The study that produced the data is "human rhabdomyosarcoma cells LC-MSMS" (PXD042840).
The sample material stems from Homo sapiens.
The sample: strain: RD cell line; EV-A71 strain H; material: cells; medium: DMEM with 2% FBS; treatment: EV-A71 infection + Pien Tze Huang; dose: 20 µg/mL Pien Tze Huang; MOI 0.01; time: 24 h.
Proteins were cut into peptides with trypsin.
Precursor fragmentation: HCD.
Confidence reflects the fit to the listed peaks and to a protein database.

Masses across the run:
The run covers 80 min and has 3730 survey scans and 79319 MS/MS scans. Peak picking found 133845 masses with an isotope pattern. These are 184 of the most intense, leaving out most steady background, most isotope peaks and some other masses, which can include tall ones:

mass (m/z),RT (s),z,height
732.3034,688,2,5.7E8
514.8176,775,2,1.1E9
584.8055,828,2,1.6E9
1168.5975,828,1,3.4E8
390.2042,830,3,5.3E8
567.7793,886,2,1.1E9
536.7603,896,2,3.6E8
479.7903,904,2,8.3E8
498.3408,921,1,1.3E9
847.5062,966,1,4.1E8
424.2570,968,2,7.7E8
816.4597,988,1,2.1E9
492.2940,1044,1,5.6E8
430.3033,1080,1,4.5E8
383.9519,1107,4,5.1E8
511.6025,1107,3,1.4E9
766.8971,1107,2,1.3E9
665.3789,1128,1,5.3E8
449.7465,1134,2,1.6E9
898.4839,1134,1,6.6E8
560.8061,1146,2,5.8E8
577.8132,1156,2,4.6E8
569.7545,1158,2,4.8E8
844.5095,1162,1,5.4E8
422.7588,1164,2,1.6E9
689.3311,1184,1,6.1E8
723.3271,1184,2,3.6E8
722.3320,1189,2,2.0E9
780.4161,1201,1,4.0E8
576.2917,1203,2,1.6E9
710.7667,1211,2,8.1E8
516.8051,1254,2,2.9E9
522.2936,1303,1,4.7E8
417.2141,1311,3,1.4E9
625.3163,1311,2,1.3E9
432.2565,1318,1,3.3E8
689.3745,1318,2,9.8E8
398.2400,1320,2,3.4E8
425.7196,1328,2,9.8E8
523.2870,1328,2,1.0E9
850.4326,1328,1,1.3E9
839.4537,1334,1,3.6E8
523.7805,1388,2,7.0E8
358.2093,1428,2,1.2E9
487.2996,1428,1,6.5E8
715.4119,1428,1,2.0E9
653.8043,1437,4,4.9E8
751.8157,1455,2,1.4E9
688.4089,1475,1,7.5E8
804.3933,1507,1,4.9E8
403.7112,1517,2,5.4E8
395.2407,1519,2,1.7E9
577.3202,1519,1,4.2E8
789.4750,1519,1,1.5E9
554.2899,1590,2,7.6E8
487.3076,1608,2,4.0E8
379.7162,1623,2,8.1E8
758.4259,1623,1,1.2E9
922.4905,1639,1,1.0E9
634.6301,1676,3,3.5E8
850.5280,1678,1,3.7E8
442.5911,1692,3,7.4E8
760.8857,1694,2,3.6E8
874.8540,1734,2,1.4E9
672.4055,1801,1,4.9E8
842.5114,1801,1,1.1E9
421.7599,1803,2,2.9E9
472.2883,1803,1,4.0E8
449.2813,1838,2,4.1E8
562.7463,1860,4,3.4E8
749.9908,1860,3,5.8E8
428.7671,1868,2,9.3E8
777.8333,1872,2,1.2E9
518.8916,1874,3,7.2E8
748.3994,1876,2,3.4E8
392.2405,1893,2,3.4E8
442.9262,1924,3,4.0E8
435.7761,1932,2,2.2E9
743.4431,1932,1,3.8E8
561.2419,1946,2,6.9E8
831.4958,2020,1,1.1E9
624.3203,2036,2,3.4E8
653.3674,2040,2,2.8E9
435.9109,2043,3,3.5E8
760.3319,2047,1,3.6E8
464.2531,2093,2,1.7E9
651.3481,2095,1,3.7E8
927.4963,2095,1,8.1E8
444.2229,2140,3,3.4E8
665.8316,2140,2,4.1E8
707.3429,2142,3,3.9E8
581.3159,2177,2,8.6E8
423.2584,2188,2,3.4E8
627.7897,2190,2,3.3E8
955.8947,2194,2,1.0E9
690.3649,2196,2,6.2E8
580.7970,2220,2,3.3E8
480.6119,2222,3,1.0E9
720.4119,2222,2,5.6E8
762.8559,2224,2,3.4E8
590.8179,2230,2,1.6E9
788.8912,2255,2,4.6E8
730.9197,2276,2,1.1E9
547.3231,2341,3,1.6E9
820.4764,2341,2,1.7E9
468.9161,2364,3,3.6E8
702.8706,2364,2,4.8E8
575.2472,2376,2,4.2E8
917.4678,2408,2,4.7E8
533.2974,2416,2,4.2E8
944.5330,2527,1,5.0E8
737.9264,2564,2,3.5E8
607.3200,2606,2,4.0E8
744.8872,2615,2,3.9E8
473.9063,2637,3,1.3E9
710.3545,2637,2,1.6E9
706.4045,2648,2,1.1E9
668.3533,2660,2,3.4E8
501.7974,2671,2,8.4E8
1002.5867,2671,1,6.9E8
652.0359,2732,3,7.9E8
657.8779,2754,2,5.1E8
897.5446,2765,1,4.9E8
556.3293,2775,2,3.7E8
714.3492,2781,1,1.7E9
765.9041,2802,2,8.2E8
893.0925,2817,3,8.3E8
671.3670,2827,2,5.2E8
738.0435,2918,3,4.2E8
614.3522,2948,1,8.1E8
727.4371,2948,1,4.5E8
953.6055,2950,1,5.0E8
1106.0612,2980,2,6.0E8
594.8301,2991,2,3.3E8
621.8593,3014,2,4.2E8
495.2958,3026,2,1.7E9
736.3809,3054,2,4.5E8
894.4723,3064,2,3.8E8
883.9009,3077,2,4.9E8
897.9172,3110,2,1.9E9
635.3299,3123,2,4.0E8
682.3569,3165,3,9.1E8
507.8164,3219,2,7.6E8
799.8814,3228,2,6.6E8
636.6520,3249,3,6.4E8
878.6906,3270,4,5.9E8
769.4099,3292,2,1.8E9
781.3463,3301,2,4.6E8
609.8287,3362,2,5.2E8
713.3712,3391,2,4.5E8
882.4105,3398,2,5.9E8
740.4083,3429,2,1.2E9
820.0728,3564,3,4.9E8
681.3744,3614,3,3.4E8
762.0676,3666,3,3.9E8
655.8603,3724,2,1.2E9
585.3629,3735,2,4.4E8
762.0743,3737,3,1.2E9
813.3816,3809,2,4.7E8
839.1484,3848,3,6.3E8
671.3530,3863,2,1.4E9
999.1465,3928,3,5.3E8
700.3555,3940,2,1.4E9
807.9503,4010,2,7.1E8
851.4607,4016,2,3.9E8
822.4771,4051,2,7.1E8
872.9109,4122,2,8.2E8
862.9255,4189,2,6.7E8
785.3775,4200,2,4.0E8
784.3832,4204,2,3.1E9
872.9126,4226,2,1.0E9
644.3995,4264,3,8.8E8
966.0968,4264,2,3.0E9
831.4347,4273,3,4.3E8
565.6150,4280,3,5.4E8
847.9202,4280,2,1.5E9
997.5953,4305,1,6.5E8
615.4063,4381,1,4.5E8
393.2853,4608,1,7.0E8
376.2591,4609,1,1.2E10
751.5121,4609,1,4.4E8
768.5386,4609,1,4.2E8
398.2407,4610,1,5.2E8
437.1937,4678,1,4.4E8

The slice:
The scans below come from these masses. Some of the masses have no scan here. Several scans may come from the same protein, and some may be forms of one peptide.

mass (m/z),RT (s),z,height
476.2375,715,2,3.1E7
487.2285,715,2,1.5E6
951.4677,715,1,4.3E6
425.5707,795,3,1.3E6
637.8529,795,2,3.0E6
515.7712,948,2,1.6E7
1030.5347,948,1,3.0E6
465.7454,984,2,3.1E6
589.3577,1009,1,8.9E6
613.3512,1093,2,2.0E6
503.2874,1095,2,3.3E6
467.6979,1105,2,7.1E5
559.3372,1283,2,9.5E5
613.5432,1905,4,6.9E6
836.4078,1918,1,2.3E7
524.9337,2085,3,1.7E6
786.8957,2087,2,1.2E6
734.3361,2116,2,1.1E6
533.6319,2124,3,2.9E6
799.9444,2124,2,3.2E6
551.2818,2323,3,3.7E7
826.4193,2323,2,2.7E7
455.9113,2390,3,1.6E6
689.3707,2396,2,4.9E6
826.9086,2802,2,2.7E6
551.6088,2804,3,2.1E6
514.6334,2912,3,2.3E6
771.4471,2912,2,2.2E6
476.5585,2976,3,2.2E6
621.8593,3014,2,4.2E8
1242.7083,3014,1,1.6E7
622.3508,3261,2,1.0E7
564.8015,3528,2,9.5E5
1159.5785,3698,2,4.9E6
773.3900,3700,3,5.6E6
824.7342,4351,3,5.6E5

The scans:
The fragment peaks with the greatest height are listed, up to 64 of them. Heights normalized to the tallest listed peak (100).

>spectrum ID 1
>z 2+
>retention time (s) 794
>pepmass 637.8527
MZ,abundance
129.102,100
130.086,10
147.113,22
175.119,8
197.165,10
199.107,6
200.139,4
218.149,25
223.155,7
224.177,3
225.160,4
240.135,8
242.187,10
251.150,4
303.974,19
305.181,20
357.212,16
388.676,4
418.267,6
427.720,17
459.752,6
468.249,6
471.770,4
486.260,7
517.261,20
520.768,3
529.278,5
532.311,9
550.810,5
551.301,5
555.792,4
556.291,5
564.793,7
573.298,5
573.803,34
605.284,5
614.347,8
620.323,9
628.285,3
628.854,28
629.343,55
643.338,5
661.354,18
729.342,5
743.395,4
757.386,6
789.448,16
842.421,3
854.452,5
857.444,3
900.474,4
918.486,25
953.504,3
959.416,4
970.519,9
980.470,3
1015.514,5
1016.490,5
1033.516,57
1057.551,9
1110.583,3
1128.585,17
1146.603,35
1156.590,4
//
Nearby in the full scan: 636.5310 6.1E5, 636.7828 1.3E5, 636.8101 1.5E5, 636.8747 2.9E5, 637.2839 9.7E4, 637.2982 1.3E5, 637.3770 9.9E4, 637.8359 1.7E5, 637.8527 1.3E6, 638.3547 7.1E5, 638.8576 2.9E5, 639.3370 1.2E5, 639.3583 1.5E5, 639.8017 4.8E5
Peak labels: 147.113 [y_1] | 218.149 [y_2] | 305.181 [y_3] | 418.267 [y_4] | 532.311 [y_5] | 661.354 [y_6] | 789.448 [y_7] | 918.486 [y_8] | 459.752 [y_8^2] | 1033.516 [y_9] | 517.261 [y_9^2] | 1146.603 [y_10] | 573.803 [y_10^2] | 242.187 [b_2] | 357.212 [b_3] | 486.260 [b_4] | 614.347 [b_5] | 743.395 [b_6] | 857.444 [b_7] | 970.519 [b_8] | 1057.551 [b_9] | 529.278 [b_9^2] | 1128.585 [b_10] | 564.793 [b_10^2] | 129.102 [y_1-18] | 130.086 [y_1-17] | 200.139 [y_2-18] | 643.338 [y_6-18] | 900.474 [y_8-18] | 1015.514 [y_9-18] | 1016.490 [y_9-17] | 224.177 [b_2-18] | 225.160 [b_2-17] | 468.249 [b_4-18] | 953.504 [b_8-17] | 520.768 [b_9-17^2] | 1110.583 [b_10-18] | 555.792 [b_10-18^2] | 556.291 [b_10-17^2] | 628.854 [prec-18^2] | 629.343 [prec-17^2]
Rank 1: KLDEKENLSAK
Est. probability: 99%
Source protein: SUMO-activating enzyme subunit 2 (UBA2, Q9UBT2)

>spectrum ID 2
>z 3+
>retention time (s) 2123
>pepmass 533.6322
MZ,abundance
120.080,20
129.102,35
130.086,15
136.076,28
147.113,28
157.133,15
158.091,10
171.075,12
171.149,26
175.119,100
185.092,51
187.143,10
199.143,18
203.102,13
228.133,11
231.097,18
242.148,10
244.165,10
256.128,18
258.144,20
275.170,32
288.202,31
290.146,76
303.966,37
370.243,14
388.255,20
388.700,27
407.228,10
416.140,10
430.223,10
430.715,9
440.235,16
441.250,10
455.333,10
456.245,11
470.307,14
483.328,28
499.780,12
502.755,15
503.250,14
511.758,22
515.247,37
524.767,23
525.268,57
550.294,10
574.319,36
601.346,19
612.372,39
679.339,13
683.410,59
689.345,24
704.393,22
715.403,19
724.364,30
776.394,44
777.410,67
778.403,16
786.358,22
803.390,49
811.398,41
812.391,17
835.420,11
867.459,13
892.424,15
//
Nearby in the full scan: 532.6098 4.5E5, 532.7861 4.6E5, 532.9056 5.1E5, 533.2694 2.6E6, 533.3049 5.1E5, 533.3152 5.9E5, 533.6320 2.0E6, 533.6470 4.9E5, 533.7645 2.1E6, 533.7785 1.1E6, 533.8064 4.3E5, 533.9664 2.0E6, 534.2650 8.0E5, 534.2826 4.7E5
Peak labels: 147.113 [y_1] | 275.170 [y_2] | 388.255 [y_3] | 574.319 [y_5] | 689.345 [y_6] | 803.390 [y_7] | 370.243 [b_4] | 483.328 [b_5] | 612.372 [b_6] | 683.410 [b_7] | 129.102 [y_1-18] | 130.086 [y_1-17] | 258.144 [y_2-17] | 786.358 [y_7-17] | 455.333 [a_5] | 242.148 [internal VAA] | 416.140 [internal NDGE]
Rank 1: KVAAIEALNDGELQK
Est. probability: 99%
Source protein: Hsc70-interacting protein (ST13, P50502) (or a close relative)

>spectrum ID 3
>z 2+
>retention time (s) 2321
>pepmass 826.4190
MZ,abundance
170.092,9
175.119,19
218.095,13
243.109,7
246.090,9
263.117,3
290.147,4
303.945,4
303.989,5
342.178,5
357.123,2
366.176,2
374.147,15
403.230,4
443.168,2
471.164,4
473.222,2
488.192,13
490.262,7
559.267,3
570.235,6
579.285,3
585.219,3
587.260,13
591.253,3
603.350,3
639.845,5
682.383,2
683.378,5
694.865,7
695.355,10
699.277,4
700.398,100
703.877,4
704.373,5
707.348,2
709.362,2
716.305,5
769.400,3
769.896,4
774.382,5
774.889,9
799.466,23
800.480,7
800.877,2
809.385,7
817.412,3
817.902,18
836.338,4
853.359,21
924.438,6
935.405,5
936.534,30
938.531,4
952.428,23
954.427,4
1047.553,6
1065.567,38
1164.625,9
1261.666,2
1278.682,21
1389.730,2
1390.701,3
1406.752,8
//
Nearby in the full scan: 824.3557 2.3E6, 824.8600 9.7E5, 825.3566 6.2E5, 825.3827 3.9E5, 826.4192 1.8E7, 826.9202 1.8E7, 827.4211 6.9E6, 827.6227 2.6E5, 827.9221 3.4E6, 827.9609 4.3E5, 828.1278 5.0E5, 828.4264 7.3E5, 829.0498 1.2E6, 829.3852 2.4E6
Peak labels: 175.119 [y_1] | 290.147 [y_2] | 403.230 [y_3] | 490.262 [y_4] | 603.350 [y_5] | 700.398 [y_6] | 799.466 [y_7] | 936.534 [y_8] | 1065.567 [y_9] | 1164.625 [y_10] | 1278.682 [y_11] | 639.845 [y_11^2] | 1406.752 [y_12] | 703.877 [y_12^2] | 769.400 [y_13^2] | 246.090 [b_2] | 374.147 [b_3] | 488.192 [b_4] | 587.260 [b_5] | 716.305 [b_6] | 853.359 [b_7] | 952.428 [b_8] | 682.383 [y_6-18] | 683.378 [y_6-17] | 1047.553 [y_9-18] | 1261.666 [y_11-17] | 1389.730 [y_12-17] | 694.865 [y_12-18^2] | 695.355 [y_12-17^2] | 357.123 [b_3-17] | 471.164 [b_4-17] | 570.235 [b_5-17] | 699.277 [b_6-17] | 836.338 [b_7-17] | 935.405 [b_8-17] | 218.095 [a_2] | 559.267 [a_5] | 924.438 [a_8] | 817.412 [prec-18^2] | 817.902 [prec-17^2] | 243.109 [internal QN] | 342.178 [internal QNV] | 366.176 [internal VEH] | 704.373 [y_12^2 13C] | 769.896 [y_13^2 13C]
Rank 1: NMQNVEHVPLSLDR
Est. probability: 99%
Source protein: Proteasome subunit beta type-1 (PSMB1, P20618)

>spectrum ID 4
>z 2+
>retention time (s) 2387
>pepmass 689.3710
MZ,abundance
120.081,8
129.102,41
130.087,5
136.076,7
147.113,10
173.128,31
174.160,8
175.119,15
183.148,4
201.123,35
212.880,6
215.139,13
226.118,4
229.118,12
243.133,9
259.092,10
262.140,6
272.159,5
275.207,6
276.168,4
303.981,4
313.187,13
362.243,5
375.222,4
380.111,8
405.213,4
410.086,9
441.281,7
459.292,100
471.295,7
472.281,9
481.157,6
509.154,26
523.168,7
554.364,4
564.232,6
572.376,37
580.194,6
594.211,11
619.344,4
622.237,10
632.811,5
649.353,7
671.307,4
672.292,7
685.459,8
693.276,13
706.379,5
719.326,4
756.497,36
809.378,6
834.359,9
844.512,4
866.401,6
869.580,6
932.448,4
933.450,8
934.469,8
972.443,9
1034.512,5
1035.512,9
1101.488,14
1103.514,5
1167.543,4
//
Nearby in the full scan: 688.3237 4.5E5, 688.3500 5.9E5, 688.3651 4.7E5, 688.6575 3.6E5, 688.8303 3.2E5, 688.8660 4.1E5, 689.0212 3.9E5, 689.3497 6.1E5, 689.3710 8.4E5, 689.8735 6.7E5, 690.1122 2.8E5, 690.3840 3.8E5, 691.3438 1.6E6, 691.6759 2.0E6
Peak labels: 147.113 [y_1] | 275.207 [y_2] | 362.243 [y_3] | 459.292 [y_4] | 572.376 [y_5] | 685.459 [y_6] | 756.497 [y_7] | 869.580 [y_8] | 380.111 [b_3] | 509.154 [b_4] | 622.237 [b_5] | 693.276 [b_6] | 129.102 [y_1-18] | 130.087 [y_1-17] | 441.281 [y_4-18] | 554.364 [y_5-18] | 481.157 [a_4] | 215.139 [internal EI-28] | 243.133 [internal EI] | 259.092 [internal EE] | 313.187 [internal PSK] | 410.086 [internal C[+47.9847]EE] | 523.168 [internal C[+47.9847]EEI]
Rank 1: VC[+47.9847]EEIAIIPSKK
Est. probability: 80%
Not ruled out: VEC[+47.9847]EIAIIPSKK (5%)
Source protein: Small ribosomal subunit protein eS17 (RPS17, P08708), if the peptide is right

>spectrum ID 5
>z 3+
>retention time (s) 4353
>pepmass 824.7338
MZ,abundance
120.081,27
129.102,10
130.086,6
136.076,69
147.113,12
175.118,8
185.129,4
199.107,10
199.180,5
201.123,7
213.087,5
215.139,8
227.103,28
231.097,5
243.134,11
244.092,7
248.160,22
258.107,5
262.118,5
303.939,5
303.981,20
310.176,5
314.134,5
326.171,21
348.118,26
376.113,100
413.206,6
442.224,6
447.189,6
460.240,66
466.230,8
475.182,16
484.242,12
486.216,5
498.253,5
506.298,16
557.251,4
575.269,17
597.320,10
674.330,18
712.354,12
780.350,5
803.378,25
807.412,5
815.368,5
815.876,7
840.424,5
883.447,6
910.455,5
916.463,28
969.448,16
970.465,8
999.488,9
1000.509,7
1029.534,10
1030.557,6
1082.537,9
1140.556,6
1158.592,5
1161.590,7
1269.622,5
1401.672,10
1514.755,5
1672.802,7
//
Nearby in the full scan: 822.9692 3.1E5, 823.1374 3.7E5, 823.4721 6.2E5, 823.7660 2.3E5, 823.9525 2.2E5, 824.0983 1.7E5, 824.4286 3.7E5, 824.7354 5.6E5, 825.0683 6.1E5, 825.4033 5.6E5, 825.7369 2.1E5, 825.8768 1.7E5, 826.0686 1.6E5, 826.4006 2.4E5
Peak labels: 147.113 [y_1] | 248.160 [y_2] | 460.240 [y_4] | 575.269 [y_5] | 674.330 [y_6] | 803.378 [y_7] | 916.463 [y_8] | 1029.534 [y_9] | 1158.592 [y_10] | 1401.672 [y_12] | 1514.755 [y_13] | 999.488 [y_18^2] | 376.113 [b_3] | 475.182 [b_4] | 129.102 [y_1-18] | 130.086 [y_1-17] | 442.224 [y_4-18] | 557.251 [y_5-18] | 1269.622 [y_11-17] | 348.118 [a_3] | 447.189 [a_4] | 185.129 [internal AL] | 199.107 [internal PE-28] | 213.087 [internal DP] | 215.139 [internal EI-28] | 227.103 [internal PE] | 243.134 [internal EI] | 244.092 [internal DQ] | 258.107 [internal QE] | 314.134 [internal PDT] | 326.171 [internal VPE] | 484.242 [internal PEVSA] | 486.216 [internal LDQE] | 597.320 [internal PEVSAL] | 136.076 [Y immonium]
Rank 1: DN[-17.0265]YVPEVSALDQEIIEVDPDTK
Est. probability: 70%
Source protein: Small ribosomal subunit protein eS17 (RPS17, P08708), if the peptide is right

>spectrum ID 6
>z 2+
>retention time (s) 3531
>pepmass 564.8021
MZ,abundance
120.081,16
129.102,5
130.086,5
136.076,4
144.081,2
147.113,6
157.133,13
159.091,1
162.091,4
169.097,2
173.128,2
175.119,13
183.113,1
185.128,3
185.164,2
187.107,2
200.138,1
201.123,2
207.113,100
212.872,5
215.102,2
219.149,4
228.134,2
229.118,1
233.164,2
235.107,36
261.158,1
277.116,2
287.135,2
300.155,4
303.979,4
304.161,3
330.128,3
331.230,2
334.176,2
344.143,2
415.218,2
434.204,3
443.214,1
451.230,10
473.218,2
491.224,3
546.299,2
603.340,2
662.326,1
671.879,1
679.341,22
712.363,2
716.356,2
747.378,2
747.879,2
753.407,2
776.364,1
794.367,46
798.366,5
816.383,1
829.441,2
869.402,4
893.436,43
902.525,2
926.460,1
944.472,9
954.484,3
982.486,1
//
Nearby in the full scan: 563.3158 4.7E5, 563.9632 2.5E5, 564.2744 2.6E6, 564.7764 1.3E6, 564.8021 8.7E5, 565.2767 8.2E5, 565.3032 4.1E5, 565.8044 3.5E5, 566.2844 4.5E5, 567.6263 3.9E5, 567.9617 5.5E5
Peak labels: 147.113 [y_1] | 331.230 [y_3] | 716.356 [y_6] | 829.441 [y_7] | 944.472 [y_8] | 185.128 [b_2] | 300.155 [b_3] | 798.366 [b_7] | 869.402 [b_8] | 982.486 [b_9] | 129.102 [y_1-18] | 130.086 [y_1-17] | 926.460 [y_8-18] | 157.133 [a_2] | 954.484 [a_9] | 120.081 [F immonium]
Rank 1: AIDLFTDAIK and a sodium ion in place of a proton (+21.982 Da), position not fixed by the fragments
Est. probability: 75%
Source protein: Hsc70-interacting protein (ST13, P50502) (or a close relative), if the peptide is right

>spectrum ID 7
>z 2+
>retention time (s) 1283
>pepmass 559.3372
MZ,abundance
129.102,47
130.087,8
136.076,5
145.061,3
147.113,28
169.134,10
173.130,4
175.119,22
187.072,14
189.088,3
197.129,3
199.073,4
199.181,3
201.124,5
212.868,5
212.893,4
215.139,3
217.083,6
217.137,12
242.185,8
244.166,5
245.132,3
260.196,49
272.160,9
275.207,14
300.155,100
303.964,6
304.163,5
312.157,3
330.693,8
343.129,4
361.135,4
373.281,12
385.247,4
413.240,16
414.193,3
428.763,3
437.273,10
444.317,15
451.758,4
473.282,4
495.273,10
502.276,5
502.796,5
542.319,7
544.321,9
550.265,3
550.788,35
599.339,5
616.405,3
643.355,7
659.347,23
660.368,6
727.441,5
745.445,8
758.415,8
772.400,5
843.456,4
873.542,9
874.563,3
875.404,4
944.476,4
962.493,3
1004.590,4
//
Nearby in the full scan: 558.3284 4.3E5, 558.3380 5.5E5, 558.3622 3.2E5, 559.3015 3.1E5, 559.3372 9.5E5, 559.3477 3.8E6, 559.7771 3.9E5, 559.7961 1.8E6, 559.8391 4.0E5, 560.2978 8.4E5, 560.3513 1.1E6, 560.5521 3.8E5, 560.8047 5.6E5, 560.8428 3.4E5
Peak labels: 147.113 [y_1] | 275.207 [y_2] | 616.405 [y_5] | 745.445 [y_6] | 873.542 [y_7] | 437.273 [y_7^2] | 1004.590 [y_8] | 502.796 [y_8^2] | 245.132 [b_2] | 502.276 [b_4] | 843.456 [b_7] | 129.102 [y_1-18] | 130.087 [y_1-17] | 727.441 [y_6-18] | 428.763 [y_7-17^2] | 217.137 [a_2]
Rank 1: LMKEILDKK
Est. probability: 99%
Source protein: Heat shock protein HSP 90-beta (HSP90AB1, P08238) (or a close relative)
Looks chimeric with: SGTDVDAANLR (2+, m/z 559.78): 145.061 [b_2] | 175.119 [y_1] | 361.135 [b_4] | 473.282 [y_4] | 544.321 [y_5] | 659.347 [y_6] | 758.415 [y_7]

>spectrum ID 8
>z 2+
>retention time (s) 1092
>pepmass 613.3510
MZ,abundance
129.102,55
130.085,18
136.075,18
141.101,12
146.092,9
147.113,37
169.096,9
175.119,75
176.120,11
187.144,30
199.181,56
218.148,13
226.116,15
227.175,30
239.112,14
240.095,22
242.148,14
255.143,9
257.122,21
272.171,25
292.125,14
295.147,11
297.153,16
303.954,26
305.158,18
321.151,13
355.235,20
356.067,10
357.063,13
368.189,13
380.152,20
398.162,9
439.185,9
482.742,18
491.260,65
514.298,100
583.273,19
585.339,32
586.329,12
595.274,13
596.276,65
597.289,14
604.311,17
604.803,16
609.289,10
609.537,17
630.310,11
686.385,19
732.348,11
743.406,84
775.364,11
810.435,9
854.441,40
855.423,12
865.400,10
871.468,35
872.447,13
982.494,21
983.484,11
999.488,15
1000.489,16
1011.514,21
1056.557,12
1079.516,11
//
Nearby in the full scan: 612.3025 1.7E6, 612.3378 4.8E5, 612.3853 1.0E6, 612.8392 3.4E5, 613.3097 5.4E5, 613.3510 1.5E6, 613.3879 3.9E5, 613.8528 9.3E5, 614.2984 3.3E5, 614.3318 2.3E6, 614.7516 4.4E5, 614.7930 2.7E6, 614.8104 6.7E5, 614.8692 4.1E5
Peak labels: 147.113 [y_1] | 218.148 [y_2] | 514.298 [y_5] | 585.339 [y_6] | 686.385 [y_7] | 743.406 [y_8] | 871.468 [y_9] | 227.175 [b_2] | 355.235 [b_3] | 129.102 [y_1-18] | 130.085 [y_1-17] | 854.441 [y_9-17] | 982.494 [y_10-17] | 491.260 [y_10-18^2] | 199.181 [a_2]
Rank 1: LLQQGTAPAQAK
Est. probability: 99%
Source protein: Transcriptional repressor p66-alpha (GATAD2A, Q86YP4)

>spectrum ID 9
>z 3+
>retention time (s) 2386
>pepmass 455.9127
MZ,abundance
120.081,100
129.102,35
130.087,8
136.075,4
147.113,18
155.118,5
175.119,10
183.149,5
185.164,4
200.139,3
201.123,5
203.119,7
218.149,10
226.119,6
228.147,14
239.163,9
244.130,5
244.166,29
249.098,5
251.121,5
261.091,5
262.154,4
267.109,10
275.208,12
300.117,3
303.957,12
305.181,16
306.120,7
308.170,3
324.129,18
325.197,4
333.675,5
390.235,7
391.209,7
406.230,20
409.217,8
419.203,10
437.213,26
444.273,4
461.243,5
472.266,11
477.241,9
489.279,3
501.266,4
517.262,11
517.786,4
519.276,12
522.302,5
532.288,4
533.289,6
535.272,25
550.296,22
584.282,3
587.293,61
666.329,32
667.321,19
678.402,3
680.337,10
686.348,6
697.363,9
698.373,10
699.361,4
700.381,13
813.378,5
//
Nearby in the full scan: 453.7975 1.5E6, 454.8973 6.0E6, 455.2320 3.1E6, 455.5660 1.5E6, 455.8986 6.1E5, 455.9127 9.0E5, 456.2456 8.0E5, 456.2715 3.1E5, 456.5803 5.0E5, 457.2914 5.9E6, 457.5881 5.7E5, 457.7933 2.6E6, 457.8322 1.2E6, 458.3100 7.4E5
Peak labels: 147.113 [y_1] | 275.208 [y_2] | 390.235 [y_3] | 519.276 [y_4] | 333.675 [y_5^2] | 228.147 [b_2] | 325.197 [b_3] | 472.266 [b_4] | 587.293 [b_5] | 700.381 [b_6] | 129.102 [y_1-18] | 130.087 [y_1-17] | 501.266 [y_4-18] | 308.170 [b_3-17] | 444.273 [a_4] | 120.081 [F immonium]
Rank 1: RAPFDLFEN[+0.9840]KK
Est. probability: 99%
Source protein: Heat shock protein HSP 90-beta (HSP90AB1, P08238) (or a close relative)

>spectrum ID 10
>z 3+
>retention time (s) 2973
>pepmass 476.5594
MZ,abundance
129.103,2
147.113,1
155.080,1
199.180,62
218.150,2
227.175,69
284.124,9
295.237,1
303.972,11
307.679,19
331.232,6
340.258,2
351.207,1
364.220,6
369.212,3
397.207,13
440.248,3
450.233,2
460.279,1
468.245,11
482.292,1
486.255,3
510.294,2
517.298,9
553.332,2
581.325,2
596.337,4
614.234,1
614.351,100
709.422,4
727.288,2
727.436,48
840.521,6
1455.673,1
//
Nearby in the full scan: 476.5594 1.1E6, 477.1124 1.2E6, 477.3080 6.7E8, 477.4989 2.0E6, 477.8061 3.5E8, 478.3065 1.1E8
Peak labels: nothing assigned
Rank 1: not identified

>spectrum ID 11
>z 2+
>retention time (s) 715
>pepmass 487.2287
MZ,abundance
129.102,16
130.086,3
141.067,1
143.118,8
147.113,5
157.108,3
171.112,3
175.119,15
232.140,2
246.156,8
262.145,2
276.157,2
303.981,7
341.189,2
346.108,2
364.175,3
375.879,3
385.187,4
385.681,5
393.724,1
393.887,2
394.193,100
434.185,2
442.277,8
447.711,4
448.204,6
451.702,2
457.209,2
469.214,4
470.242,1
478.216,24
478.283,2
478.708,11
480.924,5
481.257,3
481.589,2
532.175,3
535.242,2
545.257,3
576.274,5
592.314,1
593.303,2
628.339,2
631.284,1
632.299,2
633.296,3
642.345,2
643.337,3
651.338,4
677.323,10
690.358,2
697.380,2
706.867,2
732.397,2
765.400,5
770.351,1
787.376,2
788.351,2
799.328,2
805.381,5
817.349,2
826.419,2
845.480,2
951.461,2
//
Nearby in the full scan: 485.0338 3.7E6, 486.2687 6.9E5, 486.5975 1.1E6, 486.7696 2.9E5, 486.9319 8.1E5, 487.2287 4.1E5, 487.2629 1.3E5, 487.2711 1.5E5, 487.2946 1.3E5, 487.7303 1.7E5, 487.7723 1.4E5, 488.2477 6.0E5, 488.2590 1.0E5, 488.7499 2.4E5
Peak labels: 175.119 [y_1] | 232.140 [y_2] | 442.277 [y_4] | 628.339 [y_6] | 765.400 [y_7] | 451.702 [y_8^2] | 346.108 [b_3] | 532.175 [b_5] | 799.328 [b_8] | 157.108 [y_1-18] | 478.216 [prec-18^2] | 478.708 [prec-17^2]
Rank 1: ADHGEPIGR with a sodium ion in place of a proton (+21.982 Da); the site is not settled
Est. probability: 75%
Source protein: Heat shock protein HSP 90-beta (HSP90AB1, P08238) (or a close relative), if the peptide is right

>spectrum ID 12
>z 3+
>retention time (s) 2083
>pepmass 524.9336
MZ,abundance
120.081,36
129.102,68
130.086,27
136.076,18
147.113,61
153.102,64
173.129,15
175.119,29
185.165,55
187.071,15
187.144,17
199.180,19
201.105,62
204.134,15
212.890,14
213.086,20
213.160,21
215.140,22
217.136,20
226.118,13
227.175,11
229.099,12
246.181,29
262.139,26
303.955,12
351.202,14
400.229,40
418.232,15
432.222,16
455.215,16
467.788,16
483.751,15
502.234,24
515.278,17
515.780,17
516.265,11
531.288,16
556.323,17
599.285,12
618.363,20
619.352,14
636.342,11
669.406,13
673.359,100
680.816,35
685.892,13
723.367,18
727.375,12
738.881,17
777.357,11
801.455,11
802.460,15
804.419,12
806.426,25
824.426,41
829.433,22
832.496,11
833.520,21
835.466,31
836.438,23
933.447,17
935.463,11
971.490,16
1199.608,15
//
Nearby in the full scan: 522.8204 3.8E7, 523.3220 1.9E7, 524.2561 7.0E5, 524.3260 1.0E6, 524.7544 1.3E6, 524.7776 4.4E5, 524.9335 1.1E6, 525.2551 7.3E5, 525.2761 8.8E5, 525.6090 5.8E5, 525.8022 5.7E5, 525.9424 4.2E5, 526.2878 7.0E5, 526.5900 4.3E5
Peak labels: 175.119 [y_1] | 400.229 [y_4] | 556.323 [y_6] | 669.406 [y_7] | 829.433 [y_8] | 483.751 [y_9^2] | 599.285 [y_11^2] | 680.816 [y_12^2] | 213.160 [b_2] | 185.165 [a_2] | 136.076 [Y immonium]
Rank 1: LVYC[+57.0215]AHC[+57.0215]LGVPGAR
Est. probability: 99%
Source protein: Glypican-1 (GPC1, P35052)

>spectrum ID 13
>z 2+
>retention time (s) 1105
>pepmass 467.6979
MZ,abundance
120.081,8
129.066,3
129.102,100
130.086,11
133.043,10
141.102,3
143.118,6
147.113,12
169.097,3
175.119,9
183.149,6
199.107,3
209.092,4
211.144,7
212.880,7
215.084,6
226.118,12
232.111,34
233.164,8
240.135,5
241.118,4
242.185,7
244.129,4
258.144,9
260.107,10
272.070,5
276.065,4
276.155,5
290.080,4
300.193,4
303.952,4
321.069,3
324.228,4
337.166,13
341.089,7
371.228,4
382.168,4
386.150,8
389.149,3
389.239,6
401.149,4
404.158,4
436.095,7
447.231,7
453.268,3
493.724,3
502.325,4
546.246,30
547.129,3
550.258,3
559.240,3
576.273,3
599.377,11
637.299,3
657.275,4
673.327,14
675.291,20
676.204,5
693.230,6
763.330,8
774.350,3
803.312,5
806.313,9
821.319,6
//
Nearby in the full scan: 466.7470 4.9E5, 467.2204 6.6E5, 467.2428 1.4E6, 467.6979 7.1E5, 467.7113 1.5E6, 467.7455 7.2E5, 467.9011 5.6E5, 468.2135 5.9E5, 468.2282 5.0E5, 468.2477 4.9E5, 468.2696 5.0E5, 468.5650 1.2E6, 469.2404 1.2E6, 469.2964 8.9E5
Peak labels: 175.119 [y_1] | 546.246 [y_4] | 675.291 [y_5] | 774.350 [y_6] | 260.107 [b_2] | 389.149 [b_3] | 657.275 [y_5-18] | 133.043 [a_1] | 232.111 [a_2]
Rank 1: C[+57.0215]VEPNC[+57.0215]R
Est. probability: 90%
Source protein: Ribosomal protein eL42-like (RPL36AL, Q969Q0) (or a close relative)

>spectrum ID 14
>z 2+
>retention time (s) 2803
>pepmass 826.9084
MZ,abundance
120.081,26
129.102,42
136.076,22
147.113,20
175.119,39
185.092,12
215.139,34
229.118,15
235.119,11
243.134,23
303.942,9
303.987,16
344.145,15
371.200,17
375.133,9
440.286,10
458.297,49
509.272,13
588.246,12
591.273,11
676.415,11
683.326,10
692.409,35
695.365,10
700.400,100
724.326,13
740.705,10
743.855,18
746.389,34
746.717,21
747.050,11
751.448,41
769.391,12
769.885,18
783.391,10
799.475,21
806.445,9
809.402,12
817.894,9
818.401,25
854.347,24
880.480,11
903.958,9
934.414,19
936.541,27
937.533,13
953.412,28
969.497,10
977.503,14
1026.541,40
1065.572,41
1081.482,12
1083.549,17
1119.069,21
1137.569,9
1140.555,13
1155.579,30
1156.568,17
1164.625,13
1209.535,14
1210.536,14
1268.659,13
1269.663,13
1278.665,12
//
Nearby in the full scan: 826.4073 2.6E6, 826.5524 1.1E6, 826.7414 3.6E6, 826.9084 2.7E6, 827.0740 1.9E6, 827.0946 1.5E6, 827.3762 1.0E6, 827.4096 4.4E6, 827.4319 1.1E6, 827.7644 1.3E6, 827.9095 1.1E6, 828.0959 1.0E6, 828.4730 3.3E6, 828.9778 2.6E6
Compared with scan 3, this peptide measures about 0.98 Da heavier. Shared peaks include scan 3's y_1, y_6, y_7, y_8, y_9, y_10, y_11 and y_13^2. Shifted by that mass: scan 3's b_3 to 375.133, b_5 to 588.246, b_7 to 854.347, b_8 to 953.412.
Peak labels: 175.119 [y_1] | 700.400 [y_6] | 799.475 [y_7] | 936.541 [y_8] | 1065.572 [y_9] | 1164.625 [y_10] | 1278.665 [y_11] | 769.391 [y_13^2] | 375.133 [b_3] | 588.246 [b_5] | 854.347 [b_7] | 953.412 [b_8] | 695.365 [y_12-17^2] | 817.894 [prec-18^2] | 818.401 [prec-17^2]
Rank 1: N[+0.9840]MQNVEHVPLSLDR
Est. probability: 98%
Source protein: Proteasome subunit beta type-1 (PSMB1, P20618)

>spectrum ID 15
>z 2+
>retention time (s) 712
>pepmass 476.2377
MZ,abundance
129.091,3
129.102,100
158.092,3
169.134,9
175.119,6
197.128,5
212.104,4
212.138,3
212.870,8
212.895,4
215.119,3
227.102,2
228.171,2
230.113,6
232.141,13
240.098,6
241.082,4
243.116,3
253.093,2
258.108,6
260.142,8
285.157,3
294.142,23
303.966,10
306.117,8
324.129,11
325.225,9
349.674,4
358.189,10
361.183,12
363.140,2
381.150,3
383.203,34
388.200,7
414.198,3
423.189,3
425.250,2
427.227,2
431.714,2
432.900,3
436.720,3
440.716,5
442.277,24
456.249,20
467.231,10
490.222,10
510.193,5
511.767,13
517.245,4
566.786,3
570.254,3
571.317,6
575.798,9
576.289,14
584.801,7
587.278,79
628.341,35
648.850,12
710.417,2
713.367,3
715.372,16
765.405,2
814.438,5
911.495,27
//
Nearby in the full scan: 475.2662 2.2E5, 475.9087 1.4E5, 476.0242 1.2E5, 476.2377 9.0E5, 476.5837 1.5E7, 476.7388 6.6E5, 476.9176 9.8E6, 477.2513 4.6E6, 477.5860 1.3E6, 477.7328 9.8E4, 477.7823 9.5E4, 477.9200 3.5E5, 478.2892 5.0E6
Peak labels: 175.119 [y_1] | 232.141 [y_2] | 442.277 [y_4] | 571.317 [y_5] | 628.341 [y_6] | 765.405 [y_7] | 383.203 [y_7^2] | 440.716 [y_8^2] | 324.129 [b_3] | 381.150 [b_4] | 510.193 [b_5] | 158.092 [y_1-17] | 425.250 [y_4-17] | 431.714 [y_8-18^2] | 306.117 [b_3-18] | 363.140 [b_4-18] | 467.231 [prec-18^2]
Rank 1: ADHGEPIGR
Est. probability: 99%
Source protein: Heat shock protein HSP 90-beta (HSP90AB1, P08238) (or a close relative)

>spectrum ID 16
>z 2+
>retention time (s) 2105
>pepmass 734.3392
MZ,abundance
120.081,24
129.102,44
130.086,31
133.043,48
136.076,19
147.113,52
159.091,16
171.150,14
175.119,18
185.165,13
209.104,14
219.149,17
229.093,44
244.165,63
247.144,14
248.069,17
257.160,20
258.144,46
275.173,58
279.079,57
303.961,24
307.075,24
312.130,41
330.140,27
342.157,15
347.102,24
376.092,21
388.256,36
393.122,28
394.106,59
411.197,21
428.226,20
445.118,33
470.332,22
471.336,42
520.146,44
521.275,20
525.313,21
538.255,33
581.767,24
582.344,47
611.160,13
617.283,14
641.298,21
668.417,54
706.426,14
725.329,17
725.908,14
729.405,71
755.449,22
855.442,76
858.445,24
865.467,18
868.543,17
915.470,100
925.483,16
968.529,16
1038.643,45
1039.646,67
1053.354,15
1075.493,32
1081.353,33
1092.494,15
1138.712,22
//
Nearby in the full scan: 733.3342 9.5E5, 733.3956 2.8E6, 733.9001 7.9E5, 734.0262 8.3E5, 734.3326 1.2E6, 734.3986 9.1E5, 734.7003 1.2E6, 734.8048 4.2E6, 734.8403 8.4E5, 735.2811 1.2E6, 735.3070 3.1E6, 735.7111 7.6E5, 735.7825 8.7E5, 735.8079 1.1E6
Peak labels: 175.119 [y_1] | 617.283 [y_5] | 1092.494 [y_9] | 247.144 [b_2] | 219.149 [a_2] | 725.329 [prec-18^2] | 120.081 [F immonium] | 133.043 [C(cam) immonium]
Rank 1: VFEAEQFGC[+57.0215]PQR
Est. probability: 70%
Source protein: Folliculin (FLCN, Q8NFG4), if the peptide is right

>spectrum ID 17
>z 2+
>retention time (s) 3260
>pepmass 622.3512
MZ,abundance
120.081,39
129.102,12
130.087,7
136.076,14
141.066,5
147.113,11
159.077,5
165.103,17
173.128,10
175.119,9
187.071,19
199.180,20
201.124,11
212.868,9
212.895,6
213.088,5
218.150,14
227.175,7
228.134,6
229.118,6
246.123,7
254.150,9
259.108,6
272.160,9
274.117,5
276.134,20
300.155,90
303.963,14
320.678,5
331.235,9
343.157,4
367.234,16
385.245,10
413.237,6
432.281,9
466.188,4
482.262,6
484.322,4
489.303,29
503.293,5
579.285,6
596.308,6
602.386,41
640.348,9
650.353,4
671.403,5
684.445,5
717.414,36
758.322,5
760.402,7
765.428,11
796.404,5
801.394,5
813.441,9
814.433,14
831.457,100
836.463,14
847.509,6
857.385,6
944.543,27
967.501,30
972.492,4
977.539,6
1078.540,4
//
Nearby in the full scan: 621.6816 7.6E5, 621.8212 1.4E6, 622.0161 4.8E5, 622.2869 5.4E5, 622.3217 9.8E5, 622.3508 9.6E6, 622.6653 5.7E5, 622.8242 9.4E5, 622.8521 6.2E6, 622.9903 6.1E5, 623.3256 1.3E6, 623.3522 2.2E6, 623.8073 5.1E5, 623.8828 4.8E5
Peak labels: 147.113 [y_1] | 218.150 [y_2] | 331.235 [y_3] | 432.281 [y_4] | 489.303 [y_5] | 602.386 [y_6] | 717.414 [y_7] | 831.457 [y_8] | 944.543 [y_9] | 187.071 [b_2] | 300.155 [b_3] | 413.237 [b_4] | 129.102 [y_1-18] | 130.087 [y_1-17] | 201.124 [y_2-17] | 813.441 [y_8-18] | 814.433 [y_8-17] | 159.077 [a_2] | 272.160 [a_3] | 385.245 [a_4] | 199.180 [internal LI-28] | 227.175 [internal LI] | 228.134 [internal IN] | 229.118 [internal DL]
Rank 1: ADLINN[+0.9840]LGTIAK
Est. probability: 98%
Source protein: Heat shock protein HSP 90-beta (HSP90AB1, P08238) (or a close relative)

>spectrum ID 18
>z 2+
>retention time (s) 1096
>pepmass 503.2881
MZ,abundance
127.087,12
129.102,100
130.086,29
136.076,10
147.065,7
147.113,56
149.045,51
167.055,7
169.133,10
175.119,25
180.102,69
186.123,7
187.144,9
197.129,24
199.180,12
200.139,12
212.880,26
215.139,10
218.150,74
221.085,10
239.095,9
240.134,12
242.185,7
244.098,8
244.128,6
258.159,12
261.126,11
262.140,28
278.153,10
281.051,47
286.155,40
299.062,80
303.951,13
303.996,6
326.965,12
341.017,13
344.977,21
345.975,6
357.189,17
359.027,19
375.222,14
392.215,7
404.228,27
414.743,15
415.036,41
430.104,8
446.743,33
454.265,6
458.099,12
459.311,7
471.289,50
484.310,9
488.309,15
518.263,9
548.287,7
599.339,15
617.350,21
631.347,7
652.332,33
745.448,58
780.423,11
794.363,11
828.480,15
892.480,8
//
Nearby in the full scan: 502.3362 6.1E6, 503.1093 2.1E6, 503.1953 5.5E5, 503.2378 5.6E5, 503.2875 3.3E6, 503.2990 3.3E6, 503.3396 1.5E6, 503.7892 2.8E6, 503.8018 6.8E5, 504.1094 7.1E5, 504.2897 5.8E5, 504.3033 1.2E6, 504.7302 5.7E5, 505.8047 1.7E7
Compared with scan 7, the neutral mass is about 112.10 Da lighter. Recurring here: scan 7's y_1. Shifted by that mass, divided by the ion's charge: scan 7's y_8 to 892.480 (y_7 here), y_8^2 to 446.743 (y_7^2 here).
Peak labels: 147.113 [y_1] | 262.140 [y_2] | 375.222 [y_3] | 488.309 [y_4] | 617.350 [y_5] | 745.448 [y_6] | 892.480 [y_7] | 446.743 [y_7^2] | 261.126 [b_2] | 518.263 [b_4] | 631.347 [b_5] | 129.102 [y_1-18] | 130.086 [y_1-17] | 244.128 [y_2-18] | 599.339 [y_5-18] | 828.480 [y_7-64] | 414.743 [y_7-64^2] | 197.129 [b_2-64] | 454.265 [b_4-64] | 471.289 [prec-64^2] | 484.310 [internal KEIL]
Rank 1: LM[+15.9949]KEILDK
Est. probability: 99%
Source protein: Heat shock protein HSP 90-beta (HSP90AB1, P08238) (or a close relative)

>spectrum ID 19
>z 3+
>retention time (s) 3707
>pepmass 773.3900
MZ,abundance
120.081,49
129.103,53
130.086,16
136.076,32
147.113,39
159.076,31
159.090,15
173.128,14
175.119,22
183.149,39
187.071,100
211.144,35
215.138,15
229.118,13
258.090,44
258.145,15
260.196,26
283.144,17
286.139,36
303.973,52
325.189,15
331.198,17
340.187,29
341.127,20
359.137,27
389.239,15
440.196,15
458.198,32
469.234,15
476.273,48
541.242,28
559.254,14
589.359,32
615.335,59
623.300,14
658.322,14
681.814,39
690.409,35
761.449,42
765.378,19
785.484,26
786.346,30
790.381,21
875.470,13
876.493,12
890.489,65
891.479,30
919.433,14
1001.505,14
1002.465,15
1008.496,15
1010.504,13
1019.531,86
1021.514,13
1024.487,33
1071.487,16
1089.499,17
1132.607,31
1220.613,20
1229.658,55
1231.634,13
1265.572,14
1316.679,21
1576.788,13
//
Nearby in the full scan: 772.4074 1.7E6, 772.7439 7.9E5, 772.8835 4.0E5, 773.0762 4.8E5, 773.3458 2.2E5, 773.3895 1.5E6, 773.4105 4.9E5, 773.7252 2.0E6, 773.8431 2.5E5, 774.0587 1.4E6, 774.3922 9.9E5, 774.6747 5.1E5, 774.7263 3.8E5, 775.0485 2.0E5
Peak labels: 147.113 [y_1] | 260.196 [y_2] | 389.239 [y_3] | 476.273 [y_4] | 589.359 [y_5] | 690.409 [y_6] | 761.449 [y_7] | 890.489 [y_8] | 1019.531 [y_9] | 1132.607 [y_10] | 1229.658 [y_11] | 615.335 [y_11^2] | 1316.679 [y_12] | 187.071 [b_2] | 286.139 [b_3] | 1002.465 [b_10] | 1089.499 [b_11] | 129.103 [y_1-18] | 130.086 [y_1-17] | 1001.505 [y_9-18] | 1008.496 [y_19-17^2] | 1071.487 [b_11-18] | 159.076 [a_2] | 258.145 [a_3] | 183.149 [internal PL-28] | 211.144 [internal PL] | 215.138 [internal TL] | 229.118 [internal EV] | 258.090 [internal PC[+57.0215]] | 340.187 [internal PLE] | 341.127 [internal PC[+57.0215]T-18] | 359.137 [internal PC[+57.0215]T] | 559.254 [internal PC[+57.0215]TVT]
Rank 1: GEVPC[+57.0215]TVTSASPLEEATLSELK
Est. probability: 99%
Source protein: ATP synthase peripheral stalk subunit OSCP, mitochondrial (ATP5PO, P48047)

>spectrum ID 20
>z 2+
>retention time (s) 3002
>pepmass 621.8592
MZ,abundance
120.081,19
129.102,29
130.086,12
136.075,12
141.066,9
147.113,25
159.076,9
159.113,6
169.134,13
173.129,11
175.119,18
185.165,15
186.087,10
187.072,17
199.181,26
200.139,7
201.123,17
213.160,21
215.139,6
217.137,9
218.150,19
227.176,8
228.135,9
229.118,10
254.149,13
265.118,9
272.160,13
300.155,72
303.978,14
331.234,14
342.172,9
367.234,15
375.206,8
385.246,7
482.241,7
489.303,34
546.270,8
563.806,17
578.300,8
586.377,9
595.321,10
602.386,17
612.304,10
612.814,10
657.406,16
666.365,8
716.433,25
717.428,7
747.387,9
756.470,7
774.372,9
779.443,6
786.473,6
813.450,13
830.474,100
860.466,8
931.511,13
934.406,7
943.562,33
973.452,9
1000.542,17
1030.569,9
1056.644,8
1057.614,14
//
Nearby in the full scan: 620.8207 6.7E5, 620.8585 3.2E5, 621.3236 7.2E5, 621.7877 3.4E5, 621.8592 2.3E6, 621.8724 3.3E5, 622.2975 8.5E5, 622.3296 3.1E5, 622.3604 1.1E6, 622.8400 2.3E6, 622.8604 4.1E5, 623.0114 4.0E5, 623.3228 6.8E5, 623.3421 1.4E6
Against scan 17, this peptide measures about 0.98 Da lighter. Recurring here: scan 17's b_2, b_3, y_1, y_2, y_3, y_5 and y_6. Shifted by that mass: that scan's y_7 to 716.433, y_8 to 830.474, y_9 to 943.562.
Peak labels: 147.113 [y_1] | 218.150 [y_2] | 331.234 [y_3] | 489.303 [y_5] | 602.386 [y_6] | 716.433 [y_7] | 830.474 [y_8] | 943.562 [y_9] | 1056.644 [y_10] | 187.072 [b_2] | 300.155 [b_3] | 129.102 [y_1-18] | 130.086 [y_1-17] | 200.139 [y_2-18] | 201.123 [y_2-17] | 813.450 [y_8-17] | 159.076 [a_2] | 272.160 [a_3] | 199.181 [internal LI-28] | 215.139 [internal TI] | 227.176 [internal LI] | 228.135 [internal IN] | 229.118 [internal DL] | 385.246 [internal LGTI]
Rank 1: ADLINNLGTIAK
Est. probability: 99%
Source protein: Heat shock protein HSP 90-beta (HSP90AB1, P08238) (or a close relative)

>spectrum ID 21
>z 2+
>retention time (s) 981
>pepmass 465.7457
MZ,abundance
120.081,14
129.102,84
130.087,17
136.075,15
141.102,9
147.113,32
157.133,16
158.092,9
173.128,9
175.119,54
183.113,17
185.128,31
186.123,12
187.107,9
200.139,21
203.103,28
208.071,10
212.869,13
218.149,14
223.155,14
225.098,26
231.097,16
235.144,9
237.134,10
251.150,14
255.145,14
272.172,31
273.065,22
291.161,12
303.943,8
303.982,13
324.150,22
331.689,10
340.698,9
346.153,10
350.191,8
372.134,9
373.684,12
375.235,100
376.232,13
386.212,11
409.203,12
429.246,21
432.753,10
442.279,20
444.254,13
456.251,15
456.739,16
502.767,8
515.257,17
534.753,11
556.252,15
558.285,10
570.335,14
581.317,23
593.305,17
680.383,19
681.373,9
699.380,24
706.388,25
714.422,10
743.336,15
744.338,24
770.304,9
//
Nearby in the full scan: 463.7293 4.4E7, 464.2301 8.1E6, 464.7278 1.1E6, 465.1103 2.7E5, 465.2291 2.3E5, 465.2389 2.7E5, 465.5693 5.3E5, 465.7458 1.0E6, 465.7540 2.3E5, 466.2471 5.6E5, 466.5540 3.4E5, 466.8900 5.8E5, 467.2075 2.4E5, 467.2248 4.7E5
Peak labels: 175.119 [y_1] | 375.235 [y_3] | 593.305 [y_5] | 706.388 [y_6] | 225.098 [b_2] | 556.252 [b_5] | 158.092 [y_1-17] | 444.254 [y_4-18] | 456.739 [prec-18^2]
Rank 1: SHLMSTVR
Est. probability: 70%
Source protein: Folliculin (FLCN, Q8NFG4), if the peptide is right

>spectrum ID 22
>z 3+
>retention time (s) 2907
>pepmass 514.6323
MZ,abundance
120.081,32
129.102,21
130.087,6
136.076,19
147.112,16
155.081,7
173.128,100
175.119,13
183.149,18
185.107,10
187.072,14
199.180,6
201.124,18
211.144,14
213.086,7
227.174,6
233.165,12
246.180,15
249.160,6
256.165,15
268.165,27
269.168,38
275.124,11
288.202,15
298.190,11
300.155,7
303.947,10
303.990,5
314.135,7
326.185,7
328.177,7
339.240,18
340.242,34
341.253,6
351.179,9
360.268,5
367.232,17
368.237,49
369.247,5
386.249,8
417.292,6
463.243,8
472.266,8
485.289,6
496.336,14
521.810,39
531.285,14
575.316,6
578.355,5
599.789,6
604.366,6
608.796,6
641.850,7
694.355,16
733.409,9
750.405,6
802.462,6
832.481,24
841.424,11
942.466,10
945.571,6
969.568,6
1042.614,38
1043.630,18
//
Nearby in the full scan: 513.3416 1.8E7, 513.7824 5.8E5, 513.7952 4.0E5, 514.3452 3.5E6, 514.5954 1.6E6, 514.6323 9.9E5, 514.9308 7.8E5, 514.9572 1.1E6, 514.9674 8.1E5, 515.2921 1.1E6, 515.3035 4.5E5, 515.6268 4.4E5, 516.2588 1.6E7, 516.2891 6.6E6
Peak labels: 147.112 [y_1] | 604.366 [y_5] | 733.409 [y_6] | 832.481 [y_7] | 945.571 [y_8] | 1042.614 [y_9] | 521.810 [y_9^2] | 578.355 [y_10^2] | 201.124 [b_2] | 129.102 [y_1-18] | 130.087 [y_1-17] | 173.128 [a_2] | 300.155 [internal LGE]
Rank 1: SLGEIPIVESEIKK
Est. probability: 99%
Source protein: Coatomer subunit beta (COPB1, P53618)

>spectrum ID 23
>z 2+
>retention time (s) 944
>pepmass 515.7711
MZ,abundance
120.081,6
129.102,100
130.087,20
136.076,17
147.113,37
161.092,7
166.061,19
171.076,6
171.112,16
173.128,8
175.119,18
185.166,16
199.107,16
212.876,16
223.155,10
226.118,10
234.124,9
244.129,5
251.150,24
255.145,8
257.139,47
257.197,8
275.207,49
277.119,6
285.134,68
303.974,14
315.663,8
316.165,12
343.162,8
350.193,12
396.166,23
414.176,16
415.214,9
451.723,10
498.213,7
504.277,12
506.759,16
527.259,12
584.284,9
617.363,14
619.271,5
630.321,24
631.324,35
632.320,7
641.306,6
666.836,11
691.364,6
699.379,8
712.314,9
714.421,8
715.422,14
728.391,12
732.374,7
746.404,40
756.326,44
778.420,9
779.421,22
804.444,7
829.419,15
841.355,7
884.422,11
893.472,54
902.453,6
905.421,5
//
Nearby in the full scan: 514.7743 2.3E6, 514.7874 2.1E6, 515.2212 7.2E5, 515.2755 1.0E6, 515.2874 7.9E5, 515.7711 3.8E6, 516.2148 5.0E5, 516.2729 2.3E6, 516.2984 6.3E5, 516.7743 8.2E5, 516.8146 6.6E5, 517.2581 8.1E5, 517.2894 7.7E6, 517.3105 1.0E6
Peak labels: 147.113 [y_1] | 275.207 [y_2] | 504.277 [y_5] | 617.363 [y_6] | 746.404 [y_7] | 893.472 [y_8] | 285.134 [b_2] | 414.176 [b_3] | 527.259 [b_4] | 584.284 [b_5] | 641.306 [b_6] | 756.326 [b_7] | 884.422 [b_8] | 129.102 [y_1-18] | 130.087 [y_1-17] | 257.197 [y_2-18] | 244.129 [y_5-17^2] | 728.391 [y_7-18] | 396.166 [b_3-18] | 257.139 [a_2] | 506.759 [prec-18^2] | 171.112 [internal LG] | 277.119 [internal FE] | 343.162 [internal LGGD] | 120.081 [F immonium]
Rank 1: HFELGGDKK
Est. probability: 99%
Source protein: Ribosomal protein eL42-like (RPL36AL, Q969Q0) (or a close relative)

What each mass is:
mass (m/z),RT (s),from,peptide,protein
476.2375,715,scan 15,ADHGEPIGR,HSP90AB1 (or a close relative)
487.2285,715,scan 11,ADHGEPIGR with a sodium ion in place of a proton (+21.982 Da) (unlocalised) (uncertain),"HSP90AB1 (or a close relative), if the peptide is right"
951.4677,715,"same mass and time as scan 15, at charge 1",ADHGEPIGR,HSP90AB1 (or a close relative)
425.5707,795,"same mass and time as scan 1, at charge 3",KLDEKENLSAK,UBA2
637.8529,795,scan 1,KLDEKENLSAK,UBA2
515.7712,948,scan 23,HFELGGDKK,RPL36AL (or a close relative)
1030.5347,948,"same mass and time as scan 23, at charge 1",HFELGGDKK,RPL36AL (or a close relative)
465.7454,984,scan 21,SHLMSTVR (uncertain),"FLCN, if the peptide is right"
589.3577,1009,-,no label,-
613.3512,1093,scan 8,LLQQGTAPAQAK,GATAD2A
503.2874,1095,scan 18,LM[+15.9949]KEILDK,HSP90AB1 (or a close relative)
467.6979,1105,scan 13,C[+57.0215]VEPNC[+57.0215]R,RPL36AL (or a close relative)
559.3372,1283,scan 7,LMKEILDKK,HSP90AB1 (or a close relative)
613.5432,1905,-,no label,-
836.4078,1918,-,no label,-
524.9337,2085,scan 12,LVYC[+57.0215]AHC[+57.0215]LGVPGAR,GPC1
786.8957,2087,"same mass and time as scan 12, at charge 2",LVYC[+57.0215]AHC[+57.0215]LGVPGAR,GPC1
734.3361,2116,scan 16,VFEAEQFGC[+57.0215]PQR (uncertain),"FLCN, if the peptide is right"
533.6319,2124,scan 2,KVAAIEALNDGELQK,ST13 (or a close relative)
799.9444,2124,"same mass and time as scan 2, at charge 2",KVAAIEALNDGELQK,ST13 (or a close relative)
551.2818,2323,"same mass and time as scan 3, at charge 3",NMQNVEHVPLSLDR,PSMB1
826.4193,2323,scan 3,NMQNVEHVPLSLDR,PSMB1
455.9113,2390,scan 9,RAPFDLFEN[+0.9840]KK,HSP90AB1 (or a close relative)
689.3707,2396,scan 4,VC[+47.9847]EEIAIIPSKK (uncertain),"RPS17, if the peptide is right"
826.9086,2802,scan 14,N[+0.9840]MQNVEHVPLSLDR,PSMB1
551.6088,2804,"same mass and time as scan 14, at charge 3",N[+0.9840]MQNVEHVPLSLDR,PSMB1
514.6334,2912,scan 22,SLGEIPIVESEIKK,COPB1
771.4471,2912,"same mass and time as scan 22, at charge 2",SLGEIPIVESEIKK,COPB1
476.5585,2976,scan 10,no label,-
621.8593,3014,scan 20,ADLINNLGTIAK,HSP90AB1 (or a close relative)
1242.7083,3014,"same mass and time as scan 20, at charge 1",ADLINNLGTIAK,HSP90AB1 (or a close relative)
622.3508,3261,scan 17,ADLINN[+0.9840]LGTIAK,HSP90AB1 (or a close relative)
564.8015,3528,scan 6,AIDLFTDAIK with a sodium ion in place of a proton (+21.982 Da); the site is not settled (uncertain),"ST13 (or a close relative), if the peptide is right"
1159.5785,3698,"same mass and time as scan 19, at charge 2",GEVPC[+57.0215]TVTSASPLEEATLSELK,ATP5PO
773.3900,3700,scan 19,GEVPC[+57.0215]TVTSASPLEEATLSELK,ATP5PO
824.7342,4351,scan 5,DN[-17.0265]YVPEVSALDQEIIEVDPDTK (uncertain),"RPS17, if the peptide is right"

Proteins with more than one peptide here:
- Scans 7, 9, 15, 17, 18 and 20: 5 peptides of Heat shock protein HSP 90-beta (HSP90AB1, P08238). These scans cover residues 96-107, 169-177, 338-348 and 566-574 of its 724 residues. Each could also come from a close relative. Scan 11 may belong here too.
- Scans 13 and 23: 2 peptides of Ribosomal protein eL42-like (RPL36AL, Q969Q0). These scans cover residues 72-78 and 90-98 of its 106 residues. Each could also come from a close relative.